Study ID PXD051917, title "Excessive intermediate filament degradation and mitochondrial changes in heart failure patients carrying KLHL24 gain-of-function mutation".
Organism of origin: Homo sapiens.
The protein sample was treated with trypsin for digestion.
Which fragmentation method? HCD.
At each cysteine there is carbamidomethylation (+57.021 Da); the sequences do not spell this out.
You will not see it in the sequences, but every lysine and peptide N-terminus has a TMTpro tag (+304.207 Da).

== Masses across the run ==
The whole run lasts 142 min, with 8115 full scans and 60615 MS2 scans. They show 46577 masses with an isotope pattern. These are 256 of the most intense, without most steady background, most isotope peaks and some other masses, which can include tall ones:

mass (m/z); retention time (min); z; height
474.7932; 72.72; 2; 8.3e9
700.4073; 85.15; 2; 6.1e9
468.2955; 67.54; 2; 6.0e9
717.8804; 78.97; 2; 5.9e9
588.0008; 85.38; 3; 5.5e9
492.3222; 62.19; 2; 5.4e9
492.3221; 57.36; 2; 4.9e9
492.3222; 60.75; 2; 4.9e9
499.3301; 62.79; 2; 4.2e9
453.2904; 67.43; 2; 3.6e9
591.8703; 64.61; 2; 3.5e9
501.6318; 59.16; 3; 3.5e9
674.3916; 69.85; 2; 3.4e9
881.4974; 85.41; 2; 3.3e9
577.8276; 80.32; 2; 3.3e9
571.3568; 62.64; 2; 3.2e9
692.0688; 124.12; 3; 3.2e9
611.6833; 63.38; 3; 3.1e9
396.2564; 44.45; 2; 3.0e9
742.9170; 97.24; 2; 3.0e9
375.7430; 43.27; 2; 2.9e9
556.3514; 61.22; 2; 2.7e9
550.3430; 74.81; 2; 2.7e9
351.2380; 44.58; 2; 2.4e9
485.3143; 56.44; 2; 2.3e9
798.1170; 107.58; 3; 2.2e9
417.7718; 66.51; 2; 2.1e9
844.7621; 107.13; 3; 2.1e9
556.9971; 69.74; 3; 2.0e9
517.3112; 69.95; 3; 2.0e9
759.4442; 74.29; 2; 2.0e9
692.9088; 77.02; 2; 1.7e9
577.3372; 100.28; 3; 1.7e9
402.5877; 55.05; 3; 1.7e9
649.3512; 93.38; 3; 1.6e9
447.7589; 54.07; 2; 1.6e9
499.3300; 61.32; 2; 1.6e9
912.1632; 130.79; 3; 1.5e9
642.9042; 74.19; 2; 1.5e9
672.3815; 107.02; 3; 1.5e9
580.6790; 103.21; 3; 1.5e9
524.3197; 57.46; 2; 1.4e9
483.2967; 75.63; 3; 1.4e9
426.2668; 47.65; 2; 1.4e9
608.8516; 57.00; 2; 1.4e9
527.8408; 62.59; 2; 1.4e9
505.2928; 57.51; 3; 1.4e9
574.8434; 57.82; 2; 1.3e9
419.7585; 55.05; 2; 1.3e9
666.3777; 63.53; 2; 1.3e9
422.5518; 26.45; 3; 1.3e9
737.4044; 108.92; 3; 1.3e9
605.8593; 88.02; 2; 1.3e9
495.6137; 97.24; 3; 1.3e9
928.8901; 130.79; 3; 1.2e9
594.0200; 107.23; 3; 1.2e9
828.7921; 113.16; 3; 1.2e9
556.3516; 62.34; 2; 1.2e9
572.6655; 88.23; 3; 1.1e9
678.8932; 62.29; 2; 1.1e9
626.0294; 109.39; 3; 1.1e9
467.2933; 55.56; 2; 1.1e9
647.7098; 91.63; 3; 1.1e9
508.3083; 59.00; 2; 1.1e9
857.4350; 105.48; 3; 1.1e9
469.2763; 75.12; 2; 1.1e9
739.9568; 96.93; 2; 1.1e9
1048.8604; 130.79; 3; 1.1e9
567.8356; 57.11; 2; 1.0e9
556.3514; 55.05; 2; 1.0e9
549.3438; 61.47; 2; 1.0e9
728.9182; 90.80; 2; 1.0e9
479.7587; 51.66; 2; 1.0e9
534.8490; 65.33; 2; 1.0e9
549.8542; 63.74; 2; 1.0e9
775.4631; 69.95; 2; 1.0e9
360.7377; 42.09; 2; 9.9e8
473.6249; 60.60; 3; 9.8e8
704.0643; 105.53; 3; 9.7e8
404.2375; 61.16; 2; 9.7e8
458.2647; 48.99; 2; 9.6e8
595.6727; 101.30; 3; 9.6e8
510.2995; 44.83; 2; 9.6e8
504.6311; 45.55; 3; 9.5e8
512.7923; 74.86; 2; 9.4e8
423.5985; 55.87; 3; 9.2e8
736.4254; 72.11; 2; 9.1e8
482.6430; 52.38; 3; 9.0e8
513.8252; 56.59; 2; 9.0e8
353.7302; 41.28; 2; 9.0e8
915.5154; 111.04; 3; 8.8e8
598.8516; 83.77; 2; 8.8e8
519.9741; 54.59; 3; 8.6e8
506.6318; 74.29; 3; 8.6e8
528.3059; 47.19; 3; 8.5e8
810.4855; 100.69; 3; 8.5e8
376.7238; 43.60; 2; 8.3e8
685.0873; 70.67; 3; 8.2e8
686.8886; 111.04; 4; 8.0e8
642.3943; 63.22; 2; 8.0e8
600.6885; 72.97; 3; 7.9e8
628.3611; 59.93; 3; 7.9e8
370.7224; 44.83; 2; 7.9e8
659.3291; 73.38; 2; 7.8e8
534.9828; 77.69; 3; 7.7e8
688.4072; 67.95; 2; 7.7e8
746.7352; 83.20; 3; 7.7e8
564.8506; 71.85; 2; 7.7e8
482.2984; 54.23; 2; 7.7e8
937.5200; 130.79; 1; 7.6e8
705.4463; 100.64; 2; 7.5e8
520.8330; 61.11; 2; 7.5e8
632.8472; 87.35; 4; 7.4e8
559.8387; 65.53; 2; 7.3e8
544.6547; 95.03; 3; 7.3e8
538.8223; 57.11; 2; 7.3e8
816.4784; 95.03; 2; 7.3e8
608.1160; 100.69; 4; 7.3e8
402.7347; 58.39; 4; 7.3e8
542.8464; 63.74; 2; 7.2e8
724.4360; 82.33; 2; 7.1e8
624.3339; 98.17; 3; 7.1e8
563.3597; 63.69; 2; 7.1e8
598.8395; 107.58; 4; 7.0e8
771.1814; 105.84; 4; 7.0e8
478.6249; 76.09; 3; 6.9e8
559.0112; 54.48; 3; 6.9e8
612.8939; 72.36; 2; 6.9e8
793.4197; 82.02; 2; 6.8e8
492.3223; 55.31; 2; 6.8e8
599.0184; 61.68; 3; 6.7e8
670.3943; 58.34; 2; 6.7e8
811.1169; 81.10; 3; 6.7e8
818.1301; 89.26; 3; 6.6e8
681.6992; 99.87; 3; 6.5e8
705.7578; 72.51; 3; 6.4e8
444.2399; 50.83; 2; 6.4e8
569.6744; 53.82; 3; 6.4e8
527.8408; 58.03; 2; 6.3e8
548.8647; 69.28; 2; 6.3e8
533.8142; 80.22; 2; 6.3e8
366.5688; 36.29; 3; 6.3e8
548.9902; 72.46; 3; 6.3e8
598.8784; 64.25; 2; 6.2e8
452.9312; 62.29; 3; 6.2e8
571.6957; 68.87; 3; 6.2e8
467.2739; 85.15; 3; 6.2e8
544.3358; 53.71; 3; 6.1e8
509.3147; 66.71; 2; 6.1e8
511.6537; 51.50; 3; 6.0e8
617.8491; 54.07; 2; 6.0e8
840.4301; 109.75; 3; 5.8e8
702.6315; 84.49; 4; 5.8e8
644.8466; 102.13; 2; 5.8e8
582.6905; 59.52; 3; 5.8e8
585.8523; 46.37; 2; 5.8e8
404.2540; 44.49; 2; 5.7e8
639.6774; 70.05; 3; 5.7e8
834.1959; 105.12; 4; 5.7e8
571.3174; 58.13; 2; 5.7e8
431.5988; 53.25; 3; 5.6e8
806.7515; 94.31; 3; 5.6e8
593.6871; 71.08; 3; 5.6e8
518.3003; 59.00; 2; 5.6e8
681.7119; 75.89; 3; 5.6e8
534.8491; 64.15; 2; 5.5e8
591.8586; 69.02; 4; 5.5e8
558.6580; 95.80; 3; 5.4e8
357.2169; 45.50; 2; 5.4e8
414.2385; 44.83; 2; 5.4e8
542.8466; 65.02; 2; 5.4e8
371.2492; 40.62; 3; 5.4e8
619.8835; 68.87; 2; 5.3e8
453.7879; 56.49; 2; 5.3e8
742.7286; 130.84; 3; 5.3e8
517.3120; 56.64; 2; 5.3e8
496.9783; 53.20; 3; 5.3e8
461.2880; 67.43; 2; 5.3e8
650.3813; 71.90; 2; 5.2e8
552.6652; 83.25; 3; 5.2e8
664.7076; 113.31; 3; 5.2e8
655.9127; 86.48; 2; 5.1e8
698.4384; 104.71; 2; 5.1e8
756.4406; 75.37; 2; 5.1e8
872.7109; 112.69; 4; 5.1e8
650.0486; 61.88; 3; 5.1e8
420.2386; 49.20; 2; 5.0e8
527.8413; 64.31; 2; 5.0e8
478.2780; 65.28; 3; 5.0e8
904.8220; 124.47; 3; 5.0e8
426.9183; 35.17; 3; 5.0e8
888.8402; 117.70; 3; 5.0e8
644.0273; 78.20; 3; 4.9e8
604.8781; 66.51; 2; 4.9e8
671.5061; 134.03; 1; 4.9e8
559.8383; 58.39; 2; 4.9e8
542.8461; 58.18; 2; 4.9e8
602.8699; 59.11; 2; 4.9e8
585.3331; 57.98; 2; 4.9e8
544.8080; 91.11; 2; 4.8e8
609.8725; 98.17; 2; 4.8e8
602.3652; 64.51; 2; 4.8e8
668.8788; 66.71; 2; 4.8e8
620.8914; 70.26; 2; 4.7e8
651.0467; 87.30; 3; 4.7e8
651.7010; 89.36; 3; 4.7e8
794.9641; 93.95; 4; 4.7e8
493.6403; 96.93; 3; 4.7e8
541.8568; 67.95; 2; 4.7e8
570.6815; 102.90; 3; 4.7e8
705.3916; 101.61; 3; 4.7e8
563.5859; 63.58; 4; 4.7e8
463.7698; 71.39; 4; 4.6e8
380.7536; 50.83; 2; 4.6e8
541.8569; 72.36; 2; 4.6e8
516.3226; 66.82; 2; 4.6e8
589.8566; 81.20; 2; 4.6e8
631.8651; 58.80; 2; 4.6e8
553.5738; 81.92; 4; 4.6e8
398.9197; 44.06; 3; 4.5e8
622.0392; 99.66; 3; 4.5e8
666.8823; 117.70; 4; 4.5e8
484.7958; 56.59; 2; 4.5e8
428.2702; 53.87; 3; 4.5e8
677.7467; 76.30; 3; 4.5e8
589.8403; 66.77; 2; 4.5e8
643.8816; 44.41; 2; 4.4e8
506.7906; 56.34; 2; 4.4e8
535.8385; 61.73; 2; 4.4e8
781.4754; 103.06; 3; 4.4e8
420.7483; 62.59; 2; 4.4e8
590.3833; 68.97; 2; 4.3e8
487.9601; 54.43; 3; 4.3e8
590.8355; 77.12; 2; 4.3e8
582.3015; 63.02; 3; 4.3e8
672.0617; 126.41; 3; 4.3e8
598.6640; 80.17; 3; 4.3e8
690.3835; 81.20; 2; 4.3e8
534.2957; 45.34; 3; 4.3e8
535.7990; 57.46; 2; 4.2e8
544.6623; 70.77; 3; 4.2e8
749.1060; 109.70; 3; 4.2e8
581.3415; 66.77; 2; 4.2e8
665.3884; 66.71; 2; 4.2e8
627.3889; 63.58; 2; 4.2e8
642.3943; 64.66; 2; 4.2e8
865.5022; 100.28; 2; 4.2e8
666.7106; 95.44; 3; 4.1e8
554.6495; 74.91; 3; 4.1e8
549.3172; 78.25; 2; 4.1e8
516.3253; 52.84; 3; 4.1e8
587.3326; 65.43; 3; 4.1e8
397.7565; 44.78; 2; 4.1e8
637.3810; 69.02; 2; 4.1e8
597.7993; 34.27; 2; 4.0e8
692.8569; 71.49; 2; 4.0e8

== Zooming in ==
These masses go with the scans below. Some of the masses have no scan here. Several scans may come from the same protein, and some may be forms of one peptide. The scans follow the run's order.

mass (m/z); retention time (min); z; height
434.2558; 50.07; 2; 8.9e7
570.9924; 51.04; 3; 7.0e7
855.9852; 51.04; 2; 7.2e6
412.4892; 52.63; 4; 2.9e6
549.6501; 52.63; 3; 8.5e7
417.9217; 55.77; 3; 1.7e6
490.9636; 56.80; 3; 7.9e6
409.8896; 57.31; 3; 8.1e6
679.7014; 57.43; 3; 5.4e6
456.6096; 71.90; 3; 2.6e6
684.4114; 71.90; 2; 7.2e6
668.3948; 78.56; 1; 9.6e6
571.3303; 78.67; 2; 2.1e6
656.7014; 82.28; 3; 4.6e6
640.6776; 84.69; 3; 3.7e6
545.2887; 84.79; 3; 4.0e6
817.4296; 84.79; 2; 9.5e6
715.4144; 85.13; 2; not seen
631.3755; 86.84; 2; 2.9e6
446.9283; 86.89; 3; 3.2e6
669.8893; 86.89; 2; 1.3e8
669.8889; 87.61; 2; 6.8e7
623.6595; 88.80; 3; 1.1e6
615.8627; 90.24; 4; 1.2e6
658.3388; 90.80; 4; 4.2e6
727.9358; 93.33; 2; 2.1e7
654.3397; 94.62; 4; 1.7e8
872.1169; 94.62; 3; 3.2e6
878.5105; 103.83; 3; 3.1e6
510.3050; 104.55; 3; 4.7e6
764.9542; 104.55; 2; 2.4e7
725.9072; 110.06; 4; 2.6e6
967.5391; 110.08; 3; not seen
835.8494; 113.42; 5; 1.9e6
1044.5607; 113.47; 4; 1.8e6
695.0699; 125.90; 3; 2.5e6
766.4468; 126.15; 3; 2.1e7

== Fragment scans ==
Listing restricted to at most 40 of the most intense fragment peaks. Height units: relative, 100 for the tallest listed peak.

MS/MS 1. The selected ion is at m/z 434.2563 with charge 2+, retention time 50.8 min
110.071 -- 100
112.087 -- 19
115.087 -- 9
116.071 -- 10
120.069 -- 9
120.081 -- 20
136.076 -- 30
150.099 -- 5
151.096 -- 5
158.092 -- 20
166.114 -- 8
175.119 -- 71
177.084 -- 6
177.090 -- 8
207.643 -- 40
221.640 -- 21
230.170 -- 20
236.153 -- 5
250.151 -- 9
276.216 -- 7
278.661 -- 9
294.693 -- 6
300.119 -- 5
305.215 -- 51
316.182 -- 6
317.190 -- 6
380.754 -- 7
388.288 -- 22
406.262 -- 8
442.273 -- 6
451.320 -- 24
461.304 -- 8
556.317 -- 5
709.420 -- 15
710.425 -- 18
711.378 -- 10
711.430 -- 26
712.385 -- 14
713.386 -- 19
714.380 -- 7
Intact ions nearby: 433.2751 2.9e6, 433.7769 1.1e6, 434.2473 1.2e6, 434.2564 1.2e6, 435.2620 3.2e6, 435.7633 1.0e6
Sequence: none found

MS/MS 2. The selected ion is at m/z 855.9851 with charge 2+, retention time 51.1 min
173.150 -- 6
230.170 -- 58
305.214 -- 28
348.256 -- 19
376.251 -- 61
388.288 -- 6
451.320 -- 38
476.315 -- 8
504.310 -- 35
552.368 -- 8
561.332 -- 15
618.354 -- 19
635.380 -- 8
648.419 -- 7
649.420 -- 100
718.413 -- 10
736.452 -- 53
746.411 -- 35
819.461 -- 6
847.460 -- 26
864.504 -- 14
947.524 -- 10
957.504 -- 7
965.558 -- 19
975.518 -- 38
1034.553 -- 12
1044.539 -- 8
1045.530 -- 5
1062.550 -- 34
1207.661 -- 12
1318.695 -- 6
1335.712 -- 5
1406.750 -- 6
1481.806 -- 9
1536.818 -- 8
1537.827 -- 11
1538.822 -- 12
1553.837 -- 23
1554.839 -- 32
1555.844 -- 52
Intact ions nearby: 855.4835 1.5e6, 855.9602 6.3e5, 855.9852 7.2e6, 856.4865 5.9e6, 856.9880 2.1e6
Sequence: AQGGQTQSPTK, probability 99%
Fragment matches: 305.21 tag ion | 348.26 a1 | 376.25 b1 | 451.32 y1 | 476.32 a2 | 504.31 b2 | 552.37 y2 | 561.33 b3 | 618.35 b4 | 649.42 y3 | 718.41 a5 | 736.45 y4 | 746.41 b5 | 819.46 a6 | 847.46 b6 | 864.50 y5 | 947.52 a7 | 957.50 b7-H2O | 965.56 y6 | 975.52 b7 | 1034.55 a8 | 1044.54 b8-H2O | 1045.53 b8-NH3 | 1062.55 b8 | 1207.66 y9 | 1318.70 y10-NH3 | 1335.71 y10

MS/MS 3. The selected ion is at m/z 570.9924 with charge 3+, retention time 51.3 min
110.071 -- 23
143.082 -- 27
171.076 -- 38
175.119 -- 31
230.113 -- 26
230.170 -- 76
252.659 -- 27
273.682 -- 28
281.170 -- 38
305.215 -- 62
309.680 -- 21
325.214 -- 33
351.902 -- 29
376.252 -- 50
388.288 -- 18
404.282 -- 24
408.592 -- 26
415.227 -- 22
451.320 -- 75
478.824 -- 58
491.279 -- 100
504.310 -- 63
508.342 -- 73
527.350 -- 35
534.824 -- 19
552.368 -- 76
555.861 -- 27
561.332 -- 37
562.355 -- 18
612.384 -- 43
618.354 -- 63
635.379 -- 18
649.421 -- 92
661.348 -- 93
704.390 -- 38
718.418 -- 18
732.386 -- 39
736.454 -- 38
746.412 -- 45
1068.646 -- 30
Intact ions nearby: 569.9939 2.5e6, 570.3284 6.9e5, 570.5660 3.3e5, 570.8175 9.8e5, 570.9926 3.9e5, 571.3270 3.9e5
Same neutral mass as scan 2, at another charge and at about the same time. Recurring here: scan 2's b2, b3, b4, b5, y1, y2, y3 and y4.
Sequence: AQGGQTQSPTK, probability 99%
Fragment matches: 305.22 tag ion | 325.21 y3^2 | 376.25 b1 | 451.32 y1 | 504.31 b2 | 552.37 y2 | 561.33 b3 | 618.35 b4 | 649.42 y3 | 718.42 a5 | 736.45 y4 | 746.41 b5

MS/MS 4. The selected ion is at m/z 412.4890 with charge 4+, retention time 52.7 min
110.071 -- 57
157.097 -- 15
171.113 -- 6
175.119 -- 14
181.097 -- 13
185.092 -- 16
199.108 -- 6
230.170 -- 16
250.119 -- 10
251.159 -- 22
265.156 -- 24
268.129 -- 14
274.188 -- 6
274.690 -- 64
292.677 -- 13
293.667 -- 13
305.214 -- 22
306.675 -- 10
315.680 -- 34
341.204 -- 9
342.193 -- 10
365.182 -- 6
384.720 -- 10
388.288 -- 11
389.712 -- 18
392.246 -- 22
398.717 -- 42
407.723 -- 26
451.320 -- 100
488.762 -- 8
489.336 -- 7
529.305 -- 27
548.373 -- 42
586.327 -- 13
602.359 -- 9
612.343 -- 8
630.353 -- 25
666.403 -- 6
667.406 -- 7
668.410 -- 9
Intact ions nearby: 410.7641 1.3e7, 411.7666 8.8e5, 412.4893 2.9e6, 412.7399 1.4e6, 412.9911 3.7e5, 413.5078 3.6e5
Sequence: SHTPSPTSPK, probability 99%
Fragment matches: 110.07 immonium H | 157.10 int PS-CO | 171.11 int TP-CO | 181.10 int TP-H2O | 185.09 int PS | 199.11 int TP | 265.16 b2^2 | 274.69 y2^2 | 305.21 tag ion | 306.68 b3-H2O^2 | 315.68 b3^2 | 392.25 b1 | 398.72 b5-H2O^2 | 407.72 b5^2 | 451.32 y1 | 529.31 b2 | 548.37 y2 | 602.36 a3 | 612.34 b3-H2O | 630.35 b3

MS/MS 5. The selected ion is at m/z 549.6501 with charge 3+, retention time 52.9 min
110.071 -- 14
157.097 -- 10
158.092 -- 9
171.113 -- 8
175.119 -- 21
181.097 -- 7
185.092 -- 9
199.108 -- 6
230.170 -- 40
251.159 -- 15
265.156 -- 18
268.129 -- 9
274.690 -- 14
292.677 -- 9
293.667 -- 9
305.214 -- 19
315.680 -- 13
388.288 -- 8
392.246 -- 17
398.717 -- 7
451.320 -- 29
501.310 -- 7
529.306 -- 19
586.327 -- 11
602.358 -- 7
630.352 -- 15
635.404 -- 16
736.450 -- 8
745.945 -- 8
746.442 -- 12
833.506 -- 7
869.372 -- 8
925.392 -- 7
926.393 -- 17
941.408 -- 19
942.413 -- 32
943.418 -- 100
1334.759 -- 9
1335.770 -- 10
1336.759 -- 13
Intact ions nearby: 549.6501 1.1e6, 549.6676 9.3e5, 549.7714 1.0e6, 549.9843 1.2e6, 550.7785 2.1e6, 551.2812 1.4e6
Same neutral mass as scan 4, at another charge and at about the same time. The peaks in common include that scan's b1, b2, b2^2, b3, b3^2, y1 and y2^2.
Sequence: SHTPSPTSPK, probability 99%
Fragment matches: 110.07 immonium H | 265.16 b2^2 | 274.69 y2^2 | 305.21 tag ion | 315.68 b3^2 | 392.25 b1 | 398.72 b5-H2O^2 | 451.32 y1 | 501.31 a2 | 529.31 b2 | 602.36 a3 | 630.35 b3 | 635.40 y3 | 736.45 y4 | 833.51 y5

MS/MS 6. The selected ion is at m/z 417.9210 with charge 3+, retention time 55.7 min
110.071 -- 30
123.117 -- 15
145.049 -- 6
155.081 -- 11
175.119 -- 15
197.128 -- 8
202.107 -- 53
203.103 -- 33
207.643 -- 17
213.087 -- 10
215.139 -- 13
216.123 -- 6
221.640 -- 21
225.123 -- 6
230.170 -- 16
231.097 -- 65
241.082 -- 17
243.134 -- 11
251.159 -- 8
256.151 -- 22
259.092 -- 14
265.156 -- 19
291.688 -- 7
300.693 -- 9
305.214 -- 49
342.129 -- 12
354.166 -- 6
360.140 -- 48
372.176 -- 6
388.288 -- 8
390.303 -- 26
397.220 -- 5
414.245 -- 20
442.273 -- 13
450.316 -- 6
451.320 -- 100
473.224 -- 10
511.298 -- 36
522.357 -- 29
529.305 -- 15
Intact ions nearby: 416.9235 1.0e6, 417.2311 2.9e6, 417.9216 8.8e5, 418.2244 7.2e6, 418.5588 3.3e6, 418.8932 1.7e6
Sequence: HSVIPPAAR, probability 99%
Fragment matches: 110.07 immonium H | 175.12 y1 | 221.64 b1^2 | 256.15 y5^2 | 265.16 b2^2 | 305.21 tag ion | 397.22 y4-NH3 | 414.25 y4 | 442.27 b1 | 511.30 y5 | 529.31 b2

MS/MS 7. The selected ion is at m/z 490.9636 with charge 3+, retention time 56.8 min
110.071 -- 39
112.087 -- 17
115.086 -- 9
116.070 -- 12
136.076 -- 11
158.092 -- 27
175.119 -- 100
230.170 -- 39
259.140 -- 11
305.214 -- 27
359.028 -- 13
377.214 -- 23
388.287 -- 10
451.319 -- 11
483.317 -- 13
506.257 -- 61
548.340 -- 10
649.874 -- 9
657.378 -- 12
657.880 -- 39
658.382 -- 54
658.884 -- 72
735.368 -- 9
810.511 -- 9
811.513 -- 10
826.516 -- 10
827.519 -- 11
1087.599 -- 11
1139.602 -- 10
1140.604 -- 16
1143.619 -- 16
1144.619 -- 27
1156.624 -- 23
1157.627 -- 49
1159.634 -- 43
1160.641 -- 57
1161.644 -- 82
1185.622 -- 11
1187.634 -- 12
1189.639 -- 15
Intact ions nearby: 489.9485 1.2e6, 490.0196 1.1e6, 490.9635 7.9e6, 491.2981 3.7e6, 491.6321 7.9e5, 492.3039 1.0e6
Sequence: KLDETTR, probability 98%
Fragment matches: 112.09 immonium R-NH3 | 158.09 y1-NH3 | 175.12 y1 | 259.14 y2-NH3 | 305.21 tag ion | 377.21 y3 | 483.32 b3^2 | 506.26 y4

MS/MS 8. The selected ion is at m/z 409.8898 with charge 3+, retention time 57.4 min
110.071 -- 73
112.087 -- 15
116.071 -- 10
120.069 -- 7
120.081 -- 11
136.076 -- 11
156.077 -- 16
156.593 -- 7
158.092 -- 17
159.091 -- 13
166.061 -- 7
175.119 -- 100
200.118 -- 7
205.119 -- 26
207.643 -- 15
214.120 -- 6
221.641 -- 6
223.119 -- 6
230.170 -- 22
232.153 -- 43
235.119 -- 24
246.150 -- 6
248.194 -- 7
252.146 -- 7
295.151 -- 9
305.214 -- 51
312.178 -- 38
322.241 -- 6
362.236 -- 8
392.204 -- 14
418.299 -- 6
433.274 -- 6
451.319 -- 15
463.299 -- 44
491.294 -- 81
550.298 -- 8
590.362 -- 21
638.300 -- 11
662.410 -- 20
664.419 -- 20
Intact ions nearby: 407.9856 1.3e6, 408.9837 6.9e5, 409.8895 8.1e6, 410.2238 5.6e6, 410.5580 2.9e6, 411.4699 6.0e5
Sequence: WVNDPHR, probability 99%
Fragment matches: 110.07 immonium H | 112.09 immonium R-NH3 | 156.59 y2^2 | 158.09 y1-NH3 | 159.09 immonium W | 175.12 y1 | 205.12 y3^2 | 214.12 int VN | 235.12 int PH | 295.15 y2-NH3 | 305.21 tag ion | 312.18 y2 | 392.20 y3-NH3 | 463.30 a1 | 491.29 b1 | 590.36 b2 | 638.30 y5

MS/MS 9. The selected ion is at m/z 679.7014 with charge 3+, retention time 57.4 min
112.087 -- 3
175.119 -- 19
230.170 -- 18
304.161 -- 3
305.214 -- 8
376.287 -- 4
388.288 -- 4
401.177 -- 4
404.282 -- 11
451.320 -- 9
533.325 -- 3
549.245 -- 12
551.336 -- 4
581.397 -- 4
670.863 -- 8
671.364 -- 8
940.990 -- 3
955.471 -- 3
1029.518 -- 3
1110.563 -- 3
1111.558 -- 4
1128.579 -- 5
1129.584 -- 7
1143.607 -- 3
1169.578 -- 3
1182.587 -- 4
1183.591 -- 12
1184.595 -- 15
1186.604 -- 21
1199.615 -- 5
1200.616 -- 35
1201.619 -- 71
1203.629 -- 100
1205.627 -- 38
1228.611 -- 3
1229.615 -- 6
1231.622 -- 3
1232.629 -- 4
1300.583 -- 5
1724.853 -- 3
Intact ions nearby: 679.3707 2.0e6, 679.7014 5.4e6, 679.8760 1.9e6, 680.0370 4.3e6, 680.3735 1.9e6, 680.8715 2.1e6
Sequence: KPEECSCSK, probability 90%
Fragment matches: 305.21 tag ion | 451.32 y1 | 1300.58 y8

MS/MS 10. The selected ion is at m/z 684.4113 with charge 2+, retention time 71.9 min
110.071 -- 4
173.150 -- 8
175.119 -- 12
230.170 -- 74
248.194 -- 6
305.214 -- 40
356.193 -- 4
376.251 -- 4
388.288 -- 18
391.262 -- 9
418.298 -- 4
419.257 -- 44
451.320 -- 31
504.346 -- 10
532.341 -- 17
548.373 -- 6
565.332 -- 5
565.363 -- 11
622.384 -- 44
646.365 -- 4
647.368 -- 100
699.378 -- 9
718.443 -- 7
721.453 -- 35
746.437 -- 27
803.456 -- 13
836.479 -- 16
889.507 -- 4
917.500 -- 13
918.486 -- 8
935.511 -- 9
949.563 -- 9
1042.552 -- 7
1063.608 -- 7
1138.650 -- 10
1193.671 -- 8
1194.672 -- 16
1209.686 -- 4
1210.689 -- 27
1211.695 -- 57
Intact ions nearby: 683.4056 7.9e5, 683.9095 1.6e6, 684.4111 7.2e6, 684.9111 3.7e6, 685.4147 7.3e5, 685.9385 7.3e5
Sequence: NLDVGNK, probability 99%
Fragment matches: 305.21 tag ion | 391.26 a1 | 419.26 b1 | 451.32 y1 | 504.35 a2 | 532.34 b2 | 565.36 y2 | 622.38 y3 | 647.37 b3 | 718.44 a4 | 721.45 y4 | 746.44 b4 | 803.46 b5 | 836.48 y5 | 889.51 a6 | 917.50 b6 | 949.56 y6

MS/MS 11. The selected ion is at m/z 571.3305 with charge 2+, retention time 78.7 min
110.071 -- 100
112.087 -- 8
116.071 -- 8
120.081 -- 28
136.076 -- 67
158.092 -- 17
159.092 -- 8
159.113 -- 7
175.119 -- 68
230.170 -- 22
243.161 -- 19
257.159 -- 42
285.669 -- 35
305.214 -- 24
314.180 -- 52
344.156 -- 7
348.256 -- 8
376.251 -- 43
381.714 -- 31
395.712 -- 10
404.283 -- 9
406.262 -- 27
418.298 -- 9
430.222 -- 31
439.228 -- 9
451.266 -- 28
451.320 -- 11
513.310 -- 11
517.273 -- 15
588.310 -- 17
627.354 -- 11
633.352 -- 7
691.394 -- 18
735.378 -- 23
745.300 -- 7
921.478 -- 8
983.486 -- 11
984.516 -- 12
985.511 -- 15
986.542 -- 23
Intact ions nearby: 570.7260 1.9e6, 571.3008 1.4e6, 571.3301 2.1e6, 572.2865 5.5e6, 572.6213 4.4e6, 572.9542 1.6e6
Sequence: LGTDYIR, probability 70% or other, probability 30%
Fragment matches: 112.09 immonium R-NH3 | 136.08 immonium Y | 158.09 y1-NH3 | 175.12 y1 | 305.21 tag ion | 418.30 b1 | 451.27 y3 | 691.39 b4

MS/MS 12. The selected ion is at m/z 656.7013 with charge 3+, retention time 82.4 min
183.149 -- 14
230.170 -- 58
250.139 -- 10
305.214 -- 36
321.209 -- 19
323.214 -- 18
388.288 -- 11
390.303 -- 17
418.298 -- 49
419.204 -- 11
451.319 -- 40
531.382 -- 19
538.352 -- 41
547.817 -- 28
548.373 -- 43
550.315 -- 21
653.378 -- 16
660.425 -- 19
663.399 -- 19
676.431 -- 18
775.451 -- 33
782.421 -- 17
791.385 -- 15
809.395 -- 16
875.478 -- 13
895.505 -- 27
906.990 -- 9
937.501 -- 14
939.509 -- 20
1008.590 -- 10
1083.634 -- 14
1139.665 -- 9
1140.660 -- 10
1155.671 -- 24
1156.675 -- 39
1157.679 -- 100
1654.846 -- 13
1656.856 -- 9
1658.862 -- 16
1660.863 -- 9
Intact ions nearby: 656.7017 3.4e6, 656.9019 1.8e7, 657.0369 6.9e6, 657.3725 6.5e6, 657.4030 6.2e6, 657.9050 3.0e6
Sequence: TDNSSLSSPLNPK, probability 90%
Fragment matches: 305.21 tag ion | 451.32 y1 | 548.37 y2 | 791.39 b5-H2O | 809.40 b5

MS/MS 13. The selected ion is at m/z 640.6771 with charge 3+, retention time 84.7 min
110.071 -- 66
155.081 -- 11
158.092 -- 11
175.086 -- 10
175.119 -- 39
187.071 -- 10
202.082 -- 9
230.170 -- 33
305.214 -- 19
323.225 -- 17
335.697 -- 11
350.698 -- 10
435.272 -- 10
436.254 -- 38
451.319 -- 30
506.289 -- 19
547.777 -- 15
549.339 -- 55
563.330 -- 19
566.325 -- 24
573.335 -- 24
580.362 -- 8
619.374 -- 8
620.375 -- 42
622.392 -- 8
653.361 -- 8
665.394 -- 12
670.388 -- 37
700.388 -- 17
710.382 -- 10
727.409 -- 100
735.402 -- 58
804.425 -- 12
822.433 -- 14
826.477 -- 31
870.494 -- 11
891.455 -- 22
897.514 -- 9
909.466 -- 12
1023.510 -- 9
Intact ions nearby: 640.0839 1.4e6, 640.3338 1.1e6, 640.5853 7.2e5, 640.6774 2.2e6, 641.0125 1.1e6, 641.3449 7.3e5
Sequence: MLADSSNAVGPPTTVR, probability 99%
Fragment matches: 155.08 int GP | 158.09 y1-NH3 | 175.12 y1 | 187.07 int AD | 202.08 int SN | 305.21 tag ion | 335.70 y6^2 | 436.25 b1 | 549.34 b2 | 573.34 y5 | 620.38 b3 | 653.36 y6-NH3 | 670.39 y6 | 710.38 y7-NH3 | 727.41 y7 | 735.40 b4 | 804.43 b5-H2O | 822.43 b5 | 826.48 y8 | 891.46 b6-H2O | 897.51 y9 | 909.47 b6 | 1023.51 b7

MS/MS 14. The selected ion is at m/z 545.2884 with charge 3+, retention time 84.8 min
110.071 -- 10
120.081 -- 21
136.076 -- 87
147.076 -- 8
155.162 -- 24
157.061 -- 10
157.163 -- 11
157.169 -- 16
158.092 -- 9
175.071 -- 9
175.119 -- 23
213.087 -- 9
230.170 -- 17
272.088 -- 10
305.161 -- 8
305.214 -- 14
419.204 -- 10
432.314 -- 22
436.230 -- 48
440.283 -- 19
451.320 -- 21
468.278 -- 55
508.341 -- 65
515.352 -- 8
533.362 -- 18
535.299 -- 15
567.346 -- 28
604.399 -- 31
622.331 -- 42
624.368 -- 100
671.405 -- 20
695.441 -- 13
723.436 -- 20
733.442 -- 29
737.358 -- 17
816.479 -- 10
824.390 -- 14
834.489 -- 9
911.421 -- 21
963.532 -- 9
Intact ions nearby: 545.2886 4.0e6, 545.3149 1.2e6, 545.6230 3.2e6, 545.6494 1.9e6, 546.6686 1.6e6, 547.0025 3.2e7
Sequence: YVGVSSDSVGGFR, probability 99%
Fragment matches: 120.08 immonium F | 136.08 immonium Y | 147.08 int SS-CO | 157.06 int SS-H2O | 158.09 y1-NH3 | 175.07 int SS | 175.12 y1 | 305.16 y2-NH3 | 305.21 tag ion | 419.20 y4-NH3 | 436.23 y4 | 440.28 a1 | 468.28 b1 | 535.30 y5 | 567.35 b2 | 622.33 y6 | 624.37 b3 | 695.44 a4 | 723.44 b4 | 737.36 y7 | 824.39 y8 | 911.42 y9

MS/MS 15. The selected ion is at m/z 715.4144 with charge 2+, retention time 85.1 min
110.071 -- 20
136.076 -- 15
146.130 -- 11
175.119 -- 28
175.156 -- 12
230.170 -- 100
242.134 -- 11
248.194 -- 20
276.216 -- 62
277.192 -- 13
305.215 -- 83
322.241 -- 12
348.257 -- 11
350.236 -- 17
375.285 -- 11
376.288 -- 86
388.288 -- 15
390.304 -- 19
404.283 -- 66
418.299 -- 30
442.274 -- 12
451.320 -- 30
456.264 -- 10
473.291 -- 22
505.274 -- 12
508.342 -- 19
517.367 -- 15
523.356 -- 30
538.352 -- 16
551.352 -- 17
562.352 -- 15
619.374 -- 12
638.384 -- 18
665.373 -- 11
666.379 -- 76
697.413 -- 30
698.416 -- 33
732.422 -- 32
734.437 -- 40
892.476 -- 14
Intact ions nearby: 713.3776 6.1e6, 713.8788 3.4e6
Sequence: VLEM[Oxidation]EGK, probability 50% or LM[Oxidation]TPESK, probability 5% or LVEMDSK, probability 5% or other, probability 40%
Fragment matches, assuming the first: 305.22 tag ion | 376.29 a1 | 404.28 b1 | 451.32 y1 | 508.34 y2 | 517.37 b2 | 619.37 y3-H2O

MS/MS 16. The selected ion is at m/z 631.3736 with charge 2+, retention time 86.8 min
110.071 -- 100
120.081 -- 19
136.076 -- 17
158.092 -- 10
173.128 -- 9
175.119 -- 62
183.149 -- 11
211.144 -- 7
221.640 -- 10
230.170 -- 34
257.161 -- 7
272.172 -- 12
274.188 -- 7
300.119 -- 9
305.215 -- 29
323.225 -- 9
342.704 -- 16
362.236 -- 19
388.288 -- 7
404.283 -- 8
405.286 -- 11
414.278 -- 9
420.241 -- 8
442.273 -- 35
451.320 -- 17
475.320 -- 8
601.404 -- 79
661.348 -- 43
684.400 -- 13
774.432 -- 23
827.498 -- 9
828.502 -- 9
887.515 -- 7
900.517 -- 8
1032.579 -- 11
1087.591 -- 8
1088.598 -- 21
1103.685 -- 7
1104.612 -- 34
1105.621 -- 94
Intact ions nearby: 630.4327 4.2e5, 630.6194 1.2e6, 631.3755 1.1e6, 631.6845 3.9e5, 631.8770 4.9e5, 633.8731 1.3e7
Sequence: GPSDLLTVR, probability 99%
Fragment matches: 158.09 y1-NH3 | 175.12 y1 | 257.16 y2-NH3 | 274.19 y2 | 300.12 int PSD | 305.22 tag ion | 362.24 b1 | 601.40 y5 | 661.35 b4 | 774.43 b5 | 887.52 b6 | 900.52 y8

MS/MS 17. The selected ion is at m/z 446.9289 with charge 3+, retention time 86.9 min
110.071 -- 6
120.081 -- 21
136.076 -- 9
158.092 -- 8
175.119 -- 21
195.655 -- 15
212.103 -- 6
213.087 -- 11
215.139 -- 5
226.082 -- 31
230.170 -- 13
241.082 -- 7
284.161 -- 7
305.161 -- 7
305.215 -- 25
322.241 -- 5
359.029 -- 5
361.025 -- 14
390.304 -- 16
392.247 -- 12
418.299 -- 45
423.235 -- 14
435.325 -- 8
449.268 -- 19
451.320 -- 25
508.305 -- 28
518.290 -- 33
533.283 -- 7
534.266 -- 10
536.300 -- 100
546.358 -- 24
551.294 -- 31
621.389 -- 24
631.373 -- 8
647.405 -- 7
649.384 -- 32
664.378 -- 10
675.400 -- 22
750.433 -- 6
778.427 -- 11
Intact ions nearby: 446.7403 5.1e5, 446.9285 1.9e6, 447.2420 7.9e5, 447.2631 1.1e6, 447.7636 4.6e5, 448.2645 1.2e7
Sequence: IQEIQTFR, probability 99%
Fragment matches: 120.08 immonium F | 158.09 y1-NH3 | 175.12 y1 | 305.16 y2-NH3 | 305.22 tag ion | 390.30 a1 | 418.30 b1 | 423.24 y3 | 533.28 y4-H2O | 534.27 y4-NH3 | 546.36 b2 | 551.29 y4 | 647.41 a3 | 664.38 y5 | 675.40 b3

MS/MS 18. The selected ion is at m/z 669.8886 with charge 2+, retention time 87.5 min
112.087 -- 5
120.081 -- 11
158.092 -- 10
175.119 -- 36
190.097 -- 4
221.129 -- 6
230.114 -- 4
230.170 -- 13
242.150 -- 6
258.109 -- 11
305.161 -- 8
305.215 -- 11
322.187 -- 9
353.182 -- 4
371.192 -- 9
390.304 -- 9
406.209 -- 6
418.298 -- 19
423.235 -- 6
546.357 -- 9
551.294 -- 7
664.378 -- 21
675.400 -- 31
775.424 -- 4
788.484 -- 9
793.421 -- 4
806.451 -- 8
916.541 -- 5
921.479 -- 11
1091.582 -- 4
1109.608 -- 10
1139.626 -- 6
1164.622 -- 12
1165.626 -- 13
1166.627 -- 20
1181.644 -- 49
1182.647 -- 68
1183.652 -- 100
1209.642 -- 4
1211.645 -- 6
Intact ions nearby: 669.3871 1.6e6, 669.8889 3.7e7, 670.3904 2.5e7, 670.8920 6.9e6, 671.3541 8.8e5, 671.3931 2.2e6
The same neutral mass as scan 17, in a different charge state. The peaks in common include scan 17's b1, b2, b3, y1, y3, y4 and y5.
Sequence: IQEIQTFR, probability 99%
Fragment matches: 112.09 immonium R-NH3 | 120.08 immonium F | 158.09 y1-NH3 | 175.12 y1 | 305.16 y2-NH3 | 305.22 tag ion | 322.19 y2 | 353.18 int QEI-H2O | 371.19 int QEI | 390.30 a1 | 406.21 y3-NH3 | 418.30 b1 | 423.24 y3 | 546.36 b2 | 551.29 y4 | 664.38 y5 | 675.40 b3 | 788.48 b4 | 793.42 y6 | 916.54 b5 | 921.48 y7

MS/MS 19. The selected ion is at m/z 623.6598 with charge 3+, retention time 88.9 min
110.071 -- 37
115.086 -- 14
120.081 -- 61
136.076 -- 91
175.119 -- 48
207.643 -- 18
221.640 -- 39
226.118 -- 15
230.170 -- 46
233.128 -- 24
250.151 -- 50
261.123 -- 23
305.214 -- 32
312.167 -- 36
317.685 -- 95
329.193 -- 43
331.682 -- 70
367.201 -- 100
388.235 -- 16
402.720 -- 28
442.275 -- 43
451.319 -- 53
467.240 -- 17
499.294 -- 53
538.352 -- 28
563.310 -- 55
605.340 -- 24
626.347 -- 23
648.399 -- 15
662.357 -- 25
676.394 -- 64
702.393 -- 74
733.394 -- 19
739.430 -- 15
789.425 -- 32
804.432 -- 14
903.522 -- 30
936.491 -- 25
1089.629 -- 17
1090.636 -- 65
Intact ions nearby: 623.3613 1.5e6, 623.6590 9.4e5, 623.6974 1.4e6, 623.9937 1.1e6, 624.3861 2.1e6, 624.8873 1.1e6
Sequence: HGYAAEFSPYLPGR, probability 99%
Fragment matches: 110.07 immonium H | 120.08 immonium F | 136.08 immonium Y | 175.12 y1 | 221.64 b1^2 | 233.13 int PY-CO | 250.15 b2^2 | 261.12 int PY | 305.21 tag ion | 312.17 y3-NH3 | 329.19 y3 | 331.68 b3^2 | 367.20 b4^2 | 402.72 b5^2 | 442.28 b1 | 467.24 b6^2 | 499.29 b2 | 605.34 y5 | 662.36 b3 | 702.39 y6 | 733.39 b4 | 789.43 y7 | 804.43 b5 | 936.49 y8

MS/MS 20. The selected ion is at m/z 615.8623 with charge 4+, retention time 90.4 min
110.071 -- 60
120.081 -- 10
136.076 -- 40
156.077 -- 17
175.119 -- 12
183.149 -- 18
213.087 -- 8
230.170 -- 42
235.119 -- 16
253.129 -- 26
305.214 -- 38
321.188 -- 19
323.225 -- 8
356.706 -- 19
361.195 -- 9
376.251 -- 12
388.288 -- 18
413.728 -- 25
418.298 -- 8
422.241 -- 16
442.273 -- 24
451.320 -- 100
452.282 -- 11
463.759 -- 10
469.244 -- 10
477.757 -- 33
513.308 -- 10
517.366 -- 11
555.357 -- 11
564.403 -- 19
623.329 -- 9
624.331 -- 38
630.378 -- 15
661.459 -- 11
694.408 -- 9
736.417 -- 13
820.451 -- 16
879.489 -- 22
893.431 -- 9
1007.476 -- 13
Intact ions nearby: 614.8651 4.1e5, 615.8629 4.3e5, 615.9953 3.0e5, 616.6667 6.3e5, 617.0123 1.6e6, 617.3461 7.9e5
Sequence: HLYEEYVEKPLK, probability 90%
Fragment matches: 110.07 immonium H | 136.08 immonium Y | 305.21 tag ion | 442.27 b1 | 451.32 y1 | 555.36 b2 | 564.40 y2 | 661.46 y3

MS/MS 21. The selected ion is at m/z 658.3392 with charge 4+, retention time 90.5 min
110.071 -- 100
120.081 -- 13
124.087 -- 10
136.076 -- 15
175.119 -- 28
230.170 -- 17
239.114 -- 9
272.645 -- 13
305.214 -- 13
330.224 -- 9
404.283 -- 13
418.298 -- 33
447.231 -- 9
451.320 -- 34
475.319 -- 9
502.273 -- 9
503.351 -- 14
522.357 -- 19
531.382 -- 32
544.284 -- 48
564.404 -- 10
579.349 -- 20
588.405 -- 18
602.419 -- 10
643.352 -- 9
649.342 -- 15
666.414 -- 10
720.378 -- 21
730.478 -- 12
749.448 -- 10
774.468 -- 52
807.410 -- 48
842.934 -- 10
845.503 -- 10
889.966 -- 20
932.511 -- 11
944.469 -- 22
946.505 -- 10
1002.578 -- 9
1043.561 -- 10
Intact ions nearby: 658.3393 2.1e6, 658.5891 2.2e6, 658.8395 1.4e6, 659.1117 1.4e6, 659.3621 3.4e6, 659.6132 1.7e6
Sequence: ILAGDVETHAEM[Oxidation]VHSAFQAQR, probability 99%
Fragment matches: 110.07 immonium H | 120.08 immonium F | 175.12 y1 | 239.11 int TH | 305.21 tag ion | 418.30 b1 | 502.27 y4 | 531.38 b2 | 602.42 b3 | 649.34 y5 | 720.38 y6 | 774.47 b5 | 807.41 y7 | 944.47 y8 | 1002.58 b7
Probably co-isolated: VVYSPVDGTRPSESIVVPGNTR, 4+, precursor 659.11. Ions: 447.23 y4 | 503.35 b2 | 544.28 y5 | 643.35 y6 | 666.41 b3

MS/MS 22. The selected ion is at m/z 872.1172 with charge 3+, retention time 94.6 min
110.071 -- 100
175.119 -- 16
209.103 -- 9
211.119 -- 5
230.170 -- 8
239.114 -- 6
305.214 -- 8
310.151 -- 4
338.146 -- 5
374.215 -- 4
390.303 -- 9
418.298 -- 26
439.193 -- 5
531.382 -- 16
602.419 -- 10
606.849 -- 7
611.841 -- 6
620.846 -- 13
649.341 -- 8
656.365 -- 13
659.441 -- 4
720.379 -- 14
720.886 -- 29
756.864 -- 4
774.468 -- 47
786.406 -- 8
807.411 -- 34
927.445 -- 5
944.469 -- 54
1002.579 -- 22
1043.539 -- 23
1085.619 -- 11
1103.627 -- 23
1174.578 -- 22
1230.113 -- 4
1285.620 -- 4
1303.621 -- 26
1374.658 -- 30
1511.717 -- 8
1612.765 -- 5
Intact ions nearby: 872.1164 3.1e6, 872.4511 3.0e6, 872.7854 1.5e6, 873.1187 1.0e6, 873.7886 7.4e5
Relative to scan 21, the neutral mass is about 16.00 Da lighter. The peaks in common include scan 21's b3, b5, b7, y1, y5, y6, y7 and y8.
Sequence: ILAGDVETHAEMVHSAFQAQR, probability 99%
Fragment matches: 110.07 immonium H | 175.12 y1 | 209.10 int HA | 211.12 int TH-CO | 239.11 int TH | 305.21 tag ion | 310.15 int THA | 338.15 int HAE | 374.22 y3 | 390.30 a1 | 418.30 b1 | 439.19 int ETHA | 531.38 b2 | 602.42 b3 | 611.84 b9-H2O^2 | 620.85 b9^2 | 649.34 y5 | 656.37 b10^2 | 659.44 b4 | 720.38 y6 | 720.89 b11^2 | 774.47 b5 | 786.41 b12^2 | 807.41 y7 | 927.45 y8-NH3 | 944.47 y8 | 1002.58 b7 | 1043.54 y9 | 1085.62 b8-H2O | 1103.63 b8 | 1174.58 y10 | 1285.62 y11-H2O | 1303.62 y11 | 1374.66 y12 | 1511.72 y13 | 1612.77 y14

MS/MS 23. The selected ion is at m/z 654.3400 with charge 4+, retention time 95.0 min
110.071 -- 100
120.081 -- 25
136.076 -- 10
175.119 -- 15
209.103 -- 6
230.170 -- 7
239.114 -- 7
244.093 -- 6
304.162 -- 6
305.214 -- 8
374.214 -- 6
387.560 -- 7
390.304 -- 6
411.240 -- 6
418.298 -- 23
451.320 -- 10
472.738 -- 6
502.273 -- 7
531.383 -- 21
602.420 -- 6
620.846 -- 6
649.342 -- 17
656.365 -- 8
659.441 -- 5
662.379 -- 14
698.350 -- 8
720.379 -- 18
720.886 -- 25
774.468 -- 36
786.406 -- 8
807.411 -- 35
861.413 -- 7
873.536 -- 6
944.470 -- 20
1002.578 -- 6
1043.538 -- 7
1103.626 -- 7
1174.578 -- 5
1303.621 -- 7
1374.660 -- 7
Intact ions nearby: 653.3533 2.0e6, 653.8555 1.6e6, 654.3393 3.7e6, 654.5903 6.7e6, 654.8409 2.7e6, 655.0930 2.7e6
The same neutral mass as scan 22, in a different charge state and at about the same time. Shared peaks include scan 22's y5, y6, y7, y8, y9, y10, y11 and y12.
Sequence: ILAGDVETHAEMVHSAFQAQR, probability 99%
Fragment matches: 110.07 immonium H | 120.08 immonium F | 175.12 y1 | 209.10 int HA | 239.11 int TH | 244.09 int AGD | 305.21 tag ion | 374.21 y3 | 390.30 a1 | 418.30 b1 | 472.74 y8^2 | 502.27 y4 | 531.38 b2 | 602.42 b3 | 620.85 b9^2 | 649.34 y5 | 656.37 b10^2 | 659.44 b4 | 720.38 y6 | 720.89 b11^2 | 774.47 b5 | 786.41 b12^2 | 807.41 y7 | 873.54 b6 | 944.47 y8 | 1002.58 b7 | 1043.54 y9 | 1103.63 b8 | 1174.58 y10 | 1303.62 y11 | 1374.66 y12

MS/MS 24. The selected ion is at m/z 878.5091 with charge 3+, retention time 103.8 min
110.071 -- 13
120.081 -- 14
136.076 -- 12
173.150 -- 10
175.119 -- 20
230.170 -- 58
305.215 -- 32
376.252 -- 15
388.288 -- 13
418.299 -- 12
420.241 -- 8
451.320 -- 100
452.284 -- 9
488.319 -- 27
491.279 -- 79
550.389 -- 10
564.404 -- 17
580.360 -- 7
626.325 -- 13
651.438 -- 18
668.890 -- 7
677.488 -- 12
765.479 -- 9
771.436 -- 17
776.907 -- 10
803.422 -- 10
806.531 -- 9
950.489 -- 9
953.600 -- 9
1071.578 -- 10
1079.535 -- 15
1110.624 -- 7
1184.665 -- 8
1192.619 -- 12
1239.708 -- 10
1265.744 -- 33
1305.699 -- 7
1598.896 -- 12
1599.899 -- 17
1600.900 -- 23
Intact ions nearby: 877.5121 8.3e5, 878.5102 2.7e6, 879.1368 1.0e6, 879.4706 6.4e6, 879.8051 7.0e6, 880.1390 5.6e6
Sequence: LQNEDKIISNVPADSLIR, probability 90%
Fragment matches: 175.12 y1 | 305.22 tag ion | 418.30 b1 | 488.32 y4 | 668.89 b6^2 | 771.44 y7 | 1071.58 y10 | 1184.67 y11

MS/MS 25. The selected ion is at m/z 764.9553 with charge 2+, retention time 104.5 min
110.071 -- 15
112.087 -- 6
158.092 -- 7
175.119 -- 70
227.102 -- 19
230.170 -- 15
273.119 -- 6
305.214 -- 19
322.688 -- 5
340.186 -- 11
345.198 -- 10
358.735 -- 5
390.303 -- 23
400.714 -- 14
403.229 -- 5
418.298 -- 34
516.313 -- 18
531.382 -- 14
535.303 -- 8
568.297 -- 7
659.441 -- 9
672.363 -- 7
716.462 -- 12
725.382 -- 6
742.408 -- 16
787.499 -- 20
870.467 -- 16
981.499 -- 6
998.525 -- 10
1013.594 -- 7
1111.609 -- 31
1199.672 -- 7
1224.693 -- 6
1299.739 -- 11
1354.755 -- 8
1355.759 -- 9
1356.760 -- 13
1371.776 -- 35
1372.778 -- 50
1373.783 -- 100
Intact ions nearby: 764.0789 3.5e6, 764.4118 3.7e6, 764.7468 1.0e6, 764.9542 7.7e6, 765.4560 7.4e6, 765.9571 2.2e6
Sequence: ILQGAPEILDR, probability 99%
Fragment matches: 112.09 immonium R-NH3 | 158.09 y1-NH3 | 175.12 y1 | 227.10 int PE | 273.12 y2-NH3 | 305.21 tag ion | 340.19 int PEI | 390.30 a1 | 403.23 y3 | 418.30 b1 | 516.31 y4 | 531.38 b2 | 568.30 int PEILD | 659.44 b3 | 716.46 b4 | 725.38 y6-NH3 | 742.41 y6 | 787.50 b5 | 870.47 y8 | 981.50 y9-NH3 | 998.53 y9 | 1013.59 b7 | 1111.61 y10

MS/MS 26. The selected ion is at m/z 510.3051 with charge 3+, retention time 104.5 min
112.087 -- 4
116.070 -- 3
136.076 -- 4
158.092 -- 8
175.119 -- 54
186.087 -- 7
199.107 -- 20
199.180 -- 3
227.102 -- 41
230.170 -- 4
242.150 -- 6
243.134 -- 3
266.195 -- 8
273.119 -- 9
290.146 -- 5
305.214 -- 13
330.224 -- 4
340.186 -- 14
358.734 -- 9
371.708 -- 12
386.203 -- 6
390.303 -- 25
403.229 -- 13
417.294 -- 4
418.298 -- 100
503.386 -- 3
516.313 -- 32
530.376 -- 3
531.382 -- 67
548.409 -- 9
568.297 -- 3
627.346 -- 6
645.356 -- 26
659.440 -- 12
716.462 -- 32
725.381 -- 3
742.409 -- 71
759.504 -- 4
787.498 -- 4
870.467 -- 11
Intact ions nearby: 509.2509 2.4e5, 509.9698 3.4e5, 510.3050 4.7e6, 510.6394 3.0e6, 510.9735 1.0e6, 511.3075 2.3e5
Same neutral mass as scan 25, at another charge and at about the same time. Shared peaks include that scan's b3, b4, b5, y1, y3, y4, y6 and y8.
Sequence: ILQGAPEILDR, probability 99%
Fragment matches: 112.09 immonium R-NH3 | 158.09 y1-NH3 | 175.12 y1 | 186.09 int QG | 199.11 int PE-CO | 227.10 int PE | 242.15 int LQ | 243.13 int EI | 273.12 y2-NH3 | 290.15 y2 | 305.21 tag ion | 340.19 int PEI | 371.71 y6^2 | 386.20 y3-NH3 | 390.30 a1 | 403.23 y3 | 418.30 b1 | 503.39 a2 | 516.31 y4 | 531.38 b2 | 568.30 int PEILD | 627.35 y5-H2O | 645.36 y5 | 659.44 b3 | 716.46 b4 | 725.38 y6-NH3 | 742.41 y6 | 759.50 a5 | 787.50 b5 | 870.47 y8

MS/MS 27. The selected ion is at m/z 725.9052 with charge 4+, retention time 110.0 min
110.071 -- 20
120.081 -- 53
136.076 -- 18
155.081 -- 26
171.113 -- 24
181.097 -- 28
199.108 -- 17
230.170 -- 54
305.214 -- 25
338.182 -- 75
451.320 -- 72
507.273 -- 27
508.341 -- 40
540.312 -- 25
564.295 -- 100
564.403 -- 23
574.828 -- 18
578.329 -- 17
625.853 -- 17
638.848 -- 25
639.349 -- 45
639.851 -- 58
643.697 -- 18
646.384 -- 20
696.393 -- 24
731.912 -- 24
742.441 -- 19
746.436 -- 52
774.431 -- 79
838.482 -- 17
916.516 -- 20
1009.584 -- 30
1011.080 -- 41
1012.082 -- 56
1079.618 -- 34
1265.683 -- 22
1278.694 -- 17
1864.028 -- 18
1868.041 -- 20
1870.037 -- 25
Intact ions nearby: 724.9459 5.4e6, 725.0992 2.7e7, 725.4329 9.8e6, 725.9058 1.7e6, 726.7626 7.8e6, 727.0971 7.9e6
Sequence: DSGPLPTPPGVSLLGEPPKDYR, probability 90%
Fragment matches: 136.08 immonium Y | 305.21 tag ion | 338.18 y2 | 507.27 b2 | 540.31 y6^2 | 564.30 b3 | 643.70 y15^3 | 742.44 int PPKD | 746.44 a5 | 774.43 b5 | 916.52 y14^2 | 1079.62 y6 | 1265.68 y8

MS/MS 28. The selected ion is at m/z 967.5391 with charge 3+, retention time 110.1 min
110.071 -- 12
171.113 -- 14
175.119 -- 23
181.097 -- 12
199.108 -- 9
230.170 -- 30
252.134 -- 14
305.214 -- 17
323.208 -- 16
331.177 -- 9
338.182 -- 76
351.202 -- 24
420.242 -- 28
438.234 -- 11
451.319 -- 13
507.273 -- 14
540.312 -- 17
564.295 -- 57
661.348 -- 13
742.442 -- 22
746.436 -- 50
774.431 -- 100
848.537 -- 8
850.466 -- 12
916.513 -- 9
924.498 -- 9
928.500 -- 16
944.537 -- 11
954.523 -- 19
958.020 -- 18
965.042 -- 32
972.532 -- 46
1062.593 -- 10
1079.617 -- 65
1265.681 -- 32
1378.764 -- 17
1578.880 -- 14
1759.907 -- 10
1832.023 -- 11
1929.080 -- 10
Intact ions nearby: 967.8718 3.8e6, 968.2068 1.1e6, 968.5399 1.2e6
The same neutral mass as scan 27, in a different charge state and at about the same time. Shared peaks include scan 27's b2, b3, b5, y2, y6, y6^2, y8 and y14^2.
Sequence: DSGPLPTPPGVSLLGEPPKDYR, probability 99%
Fragment matches: 171.11 int LG | 175.12 y1 | 181.10 int PT-H2O | 199.11 int PT | 252.13 int PPG | 305.21 tag ion | 338.18 y2 | 351.20 int PPGV | 420.24 b1 | 438.23 int PPGVS | 507.27 b2 | 540.31 y6^2 | 564.30 b3 | 661.35 b4 | 742.44 int PPKD | 746.44 a5 | 774.43 b5 | 916.51 y14^2 | 944.54 a7 | 954.52 b7-H2O | 965.04 y15^2 | 972.53 b7 | 1062.59 y6-NH3 | 1079.62 y6 | 1265.68 y8 | 1378.76 y9 | 1578.88 y11 | 1832.02 y14 | 1929.08 y15

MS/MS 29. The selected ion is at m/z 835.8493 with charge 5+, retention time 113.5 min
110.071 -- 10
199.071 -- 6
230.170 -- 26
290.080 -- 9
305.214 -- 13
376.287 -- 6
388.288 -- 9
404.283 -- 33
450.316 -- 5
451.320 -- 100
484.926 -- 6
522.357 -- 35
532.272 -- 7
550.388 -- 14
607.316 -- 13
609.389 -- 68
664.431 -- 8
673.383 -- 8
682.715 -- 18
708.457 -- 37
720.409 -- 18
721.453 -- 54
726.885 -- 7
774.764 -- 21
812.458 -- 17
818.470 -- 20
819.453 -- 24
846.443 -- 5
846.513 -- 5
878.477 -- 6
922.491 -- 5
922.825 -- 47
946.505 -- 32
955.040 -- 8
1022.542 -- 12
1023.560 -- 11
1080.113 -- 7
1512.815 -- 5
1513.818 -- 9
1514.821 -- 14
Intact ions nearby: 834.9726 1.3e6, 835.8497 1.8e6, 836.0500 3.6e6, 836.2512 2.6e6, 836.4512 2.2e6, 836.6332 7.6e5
Sequence: VPTISINKTEGCHIYLSEDALDCEIVSAK, probability 99%
Fragment matches: 110.07 immonium H | 290.08 int CE | 305.21 tag ion | 376.29 a1 | 404.28 b1 | 451.32 y1 | 522.36 y2 | 609.39 y3 | 682.72 b13^3 | 708.46 y4 | 720.41 b14^3 | 774.76 b15^3 | 812.46 b16^3 | 846.51 b10^2 | 922.83 b19^3 | 946.51 b20^3 | 955.04 b12^2 | 1022.54 b22^3 | 1023.56 b13^2 | 1080.11 b14^2

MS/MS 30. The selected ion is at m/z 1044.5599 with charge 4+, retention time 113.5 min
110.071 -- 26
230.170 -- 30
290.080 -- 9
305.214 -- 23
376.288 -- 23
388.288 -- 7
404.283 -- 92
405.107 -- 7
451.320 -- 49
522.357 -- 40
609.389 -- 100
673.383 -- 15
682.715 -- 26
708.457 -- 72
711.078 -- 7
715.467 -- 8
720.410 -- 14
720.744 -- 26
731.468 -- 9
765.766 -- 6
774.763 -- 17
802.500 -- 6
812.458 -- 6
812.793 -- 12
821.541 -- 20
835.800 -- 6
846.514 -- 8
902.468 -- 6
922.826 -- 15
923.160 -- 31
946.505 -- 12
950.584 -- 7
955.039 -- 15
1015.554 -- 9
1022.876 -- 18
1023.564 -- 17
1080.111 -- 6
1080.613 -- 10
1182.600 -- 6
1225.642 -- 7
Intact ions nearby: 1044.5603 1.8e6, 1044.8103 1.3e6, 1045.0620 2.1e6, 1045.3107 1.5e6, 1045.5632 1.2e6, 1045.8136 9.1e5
The same neutral mass as scan 29, at another charge and at about the same time. Shared peaks include that scan's b15^3, b16^3, b19^3, b20^3, y1, y2, y3 and y4.
Sequence: VPTISINKTEGCHIYLSEDALDCEIVSAK, probability 99%
Fragment matches: 110.07 immonium H | 290.08 int CE | 305.21 tag ion | 376.29 a1 | 404.28 b1 | 405.11 int DCE | 451.32 y1 | 522.36 y2 | 609.39 y3 | 682.72 b13^3 | 708.46 y4 | 715.47 b4 | 720.41 b14^3 | 720.74 b14^3 isotope | 731.47 b8^2 | 774.76 b15^3 | 802.50 b5 | 812.46 b16^3 | 812.79 b16^3 isotope | 821.54 y5 | 846.51 b10^2 | 922.83 b19^3 | 923.16 b19^3 isotope | 946.51 b20^3 | 950.58 y6 | 955.04 b12^2 | 1023.56 b13^2 | 1080.11 b14^2 | 1080.61 b14^2 isotope | 1225.64 y8

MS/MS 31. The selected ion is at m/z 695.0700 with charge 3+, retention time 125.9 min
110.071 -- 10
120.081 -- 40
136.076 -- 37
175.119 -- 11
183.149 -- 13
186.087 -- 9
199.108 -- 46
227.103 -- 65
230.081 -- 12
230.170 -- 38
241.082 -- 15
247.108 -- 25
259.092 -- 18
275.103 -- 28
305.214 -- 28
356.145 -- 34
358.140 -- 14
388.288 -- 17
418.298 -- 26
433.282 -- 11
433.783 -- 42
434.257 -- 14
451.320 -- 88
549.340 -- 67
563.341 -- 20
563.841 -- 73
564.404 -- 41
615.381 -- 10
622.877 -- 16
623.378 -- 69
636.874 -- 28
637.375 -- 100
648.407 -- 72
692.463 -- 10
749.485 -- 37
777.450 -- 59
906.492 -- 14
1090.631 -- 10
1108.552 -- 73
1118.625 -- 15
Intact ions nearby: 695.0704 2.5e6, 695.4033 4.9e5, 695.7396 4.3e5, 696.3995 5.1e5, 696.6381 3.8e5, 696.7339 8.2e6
Sequence: LMVEESDLLGQLK, probability 99%
Fragment matches: 305.21 tag ion | 418.30 b1 | 451.32 y1 | 549.34 b2 | 564.40 y2 | 648.41 b3 | 692.46 y3 | 749.49 y4 | 777.45 b4 | 906.49 b5 | 1108.55 b7

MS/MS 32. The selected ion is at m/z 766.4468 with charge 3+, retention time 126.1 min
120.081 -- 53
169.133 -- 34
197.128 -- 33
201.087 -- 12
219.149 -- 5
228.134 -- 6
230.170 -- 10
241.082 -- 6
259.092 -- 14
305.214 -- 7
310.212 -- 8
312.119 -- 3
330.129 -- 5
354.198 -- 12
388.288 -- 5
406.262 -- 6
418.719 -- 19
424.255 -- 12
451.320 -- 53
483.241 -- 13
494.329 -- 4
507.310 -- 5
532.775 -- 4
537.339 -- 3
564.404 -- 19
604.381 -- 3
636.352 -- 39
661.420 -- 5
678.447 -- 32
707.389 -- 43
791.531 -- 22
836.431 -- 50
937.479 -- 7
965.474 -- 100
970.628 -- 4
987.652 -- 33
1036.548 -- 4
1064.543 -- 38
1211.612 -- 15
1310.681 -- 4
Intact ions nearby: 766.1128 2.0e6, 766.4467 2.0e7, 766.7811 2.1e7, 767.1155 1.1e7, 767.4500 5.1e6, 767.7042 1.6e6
Sequence: TTEAEEVFVPVLNIK, probability 99%
Fragment matches: 120.08 immonium F | 169.13 int VP-CO | 197.13 int VP | 201.09 int EA | 228.13 int LN | 241.08 int EE-H2O | 259.09 int EE | 305.21 tag ion | 310.21 int PVL | 312.12 int EAE-H2O | 330.13 int EAE | 406.26 b1 | 424.26 int PVLN | 451.32 y1 | 494.33 y6^2 | 507.31 b2 | 537.34 int PVLNI | 564.40 y2 | 636.35 b3 | 661.42 y3-NH3 | 678.45 y3 | 707.39 b4 | 791.53 y4 | 836.43 b5 | 937.48 a6 | 965.47 b6 | 970.63 y6-NH3 | 987.65 y6 | 1036.55 a7 | 1064.54 b7 | 1211.61 b8 | 1310.68 b9

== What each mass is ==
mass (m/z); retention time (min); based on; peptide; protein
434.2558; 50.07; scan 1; unlabelled; -
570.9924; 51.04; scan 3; AQGGQTQSPTK; CAP2
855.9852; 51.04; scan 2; AQGGQTQSPTK; CAP2
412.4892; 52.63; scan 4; SHTPSPTSPK; CAP2
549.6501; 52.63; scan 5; SHTPSPTSPK; CAP2
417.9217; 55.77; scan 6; HSVIPPAAR; BAZ1B
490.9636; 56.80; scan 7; KLDETTR; BRD7
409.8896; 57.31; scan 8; WVNDPHR; GOLPH3
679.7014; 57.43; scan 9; KPEECSCSK; SULF1
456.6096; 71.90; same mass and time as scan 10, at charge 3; NLDVGNK; SULF1
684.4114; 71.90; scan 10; NLDVGNK; SULF1
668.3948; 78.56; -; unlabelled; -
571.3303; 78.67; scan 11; LGTDYIR (uncertain); TUBGCP4, if the peptide is right
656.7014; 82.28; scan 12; TDNSSLSSPLNPK; BAZ1B
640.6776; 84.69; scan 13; MLADSSNAVGPPTTVR; SULF1
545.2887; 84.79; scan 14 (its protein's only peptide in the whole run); YVGVSSDSVGGFR; CLINT1 (rests on one peptide)
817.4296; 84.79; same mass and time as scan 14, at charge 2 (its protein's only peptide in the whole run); YVGVSSDSVGGFR; CLINT1 (rests on one peptide)
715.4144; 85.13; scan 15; VLEM[Oxidation]EGK (only a guess); -
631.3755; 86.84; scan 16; GPSDLLTVR; SULF1
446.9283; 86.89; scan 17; IQEIQTFR; CAP2
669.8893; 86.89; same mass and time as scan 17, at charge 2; IQEIQTFR; CAP2
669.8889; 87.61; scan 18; IQEIQTFR; CAP2
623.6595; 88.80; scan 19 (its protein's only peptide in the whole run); HGYAAEFSPYLPGR; PEX7 (rests on one peptide)
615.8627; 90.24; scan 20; HLYEEYVEKPLK; BRD7
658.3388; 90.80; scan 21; ILAGDVETHAEM[Oxidation]VHSAFQAQR; CAP2
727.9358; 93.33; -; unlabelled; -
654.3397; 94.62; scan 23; ILAGDVETHAEMVHSAFQAQR; CAP2
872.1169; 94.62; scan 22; ILAGDVETHAEMVHSAFQAQR; CAP2
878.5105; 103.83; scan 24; LQNEDKIISNVPADSLIR; BAZ1B
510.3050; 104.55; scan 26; ILQGAPEILDR; PRUNE1
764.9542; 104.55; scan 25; ILQGAPEILDR; PRUNE1
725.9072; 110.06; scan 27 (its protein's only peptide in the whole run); DSGPLPTPPGVSLLGEPPKDYR; RAVER1 (rests on one peptide)
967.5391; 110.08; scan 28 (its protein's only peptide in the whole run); DSGPLPTPPGVSLLGEPPKDYR; RAVER1 (rests on one peptide)
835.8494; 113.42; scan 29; VPTISINKTEGCHIYLSEDALDCEIVSAK; CAP2
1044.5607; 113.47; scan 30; VPTISINKTEGCHIYLSEDALDCEIVSAK; CAP2
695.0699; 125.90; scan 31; LMVEESDLLGQLK; TUBGCP4
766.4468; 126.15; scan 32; TTEAEEVFVPVLNIK; PRUNE1

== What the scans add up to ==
- Scans 2, 3, 4, 5, 17, 18, 21, 22, 23, 29 and 30: 5 peptides of Adenylyl cyclase-associated protein 2 (CAP2, P40123). These scans cover residues 66-86, 114-121, 294-314 and 408-436 of its 477 residues.
- Scans 6, 12 and 24: 3 peptides of Tyrosine-protein kinase BAZ1B (BAZ1B, Q9UIG0). These scans cover residues 226-243, 323-335 and 1292-1300 of its 1483 residues.
- Scans 7 and 20: 2 peptides of Bromodomain-containing protein 7 (BRD7, Q9NPI1). These scans cover residues 13-24 and 545-551 of its 651 residues.
- Scans 9, 10, 13 and 16: 4 peptides of Extracellular sulfatase Sulf-1 (SULF1, Q8IWU6). These scans cover residues 478-486, 598-613, 671-679 and 847-853 of its 871 residues.
- Scans 25, 26 and 32: 2 peptides of Exopolyphosphatase PRUNE1 (PRUNE1, Q86TP1). These scans cover residues 45-59 and 156-166 of its 453 residues.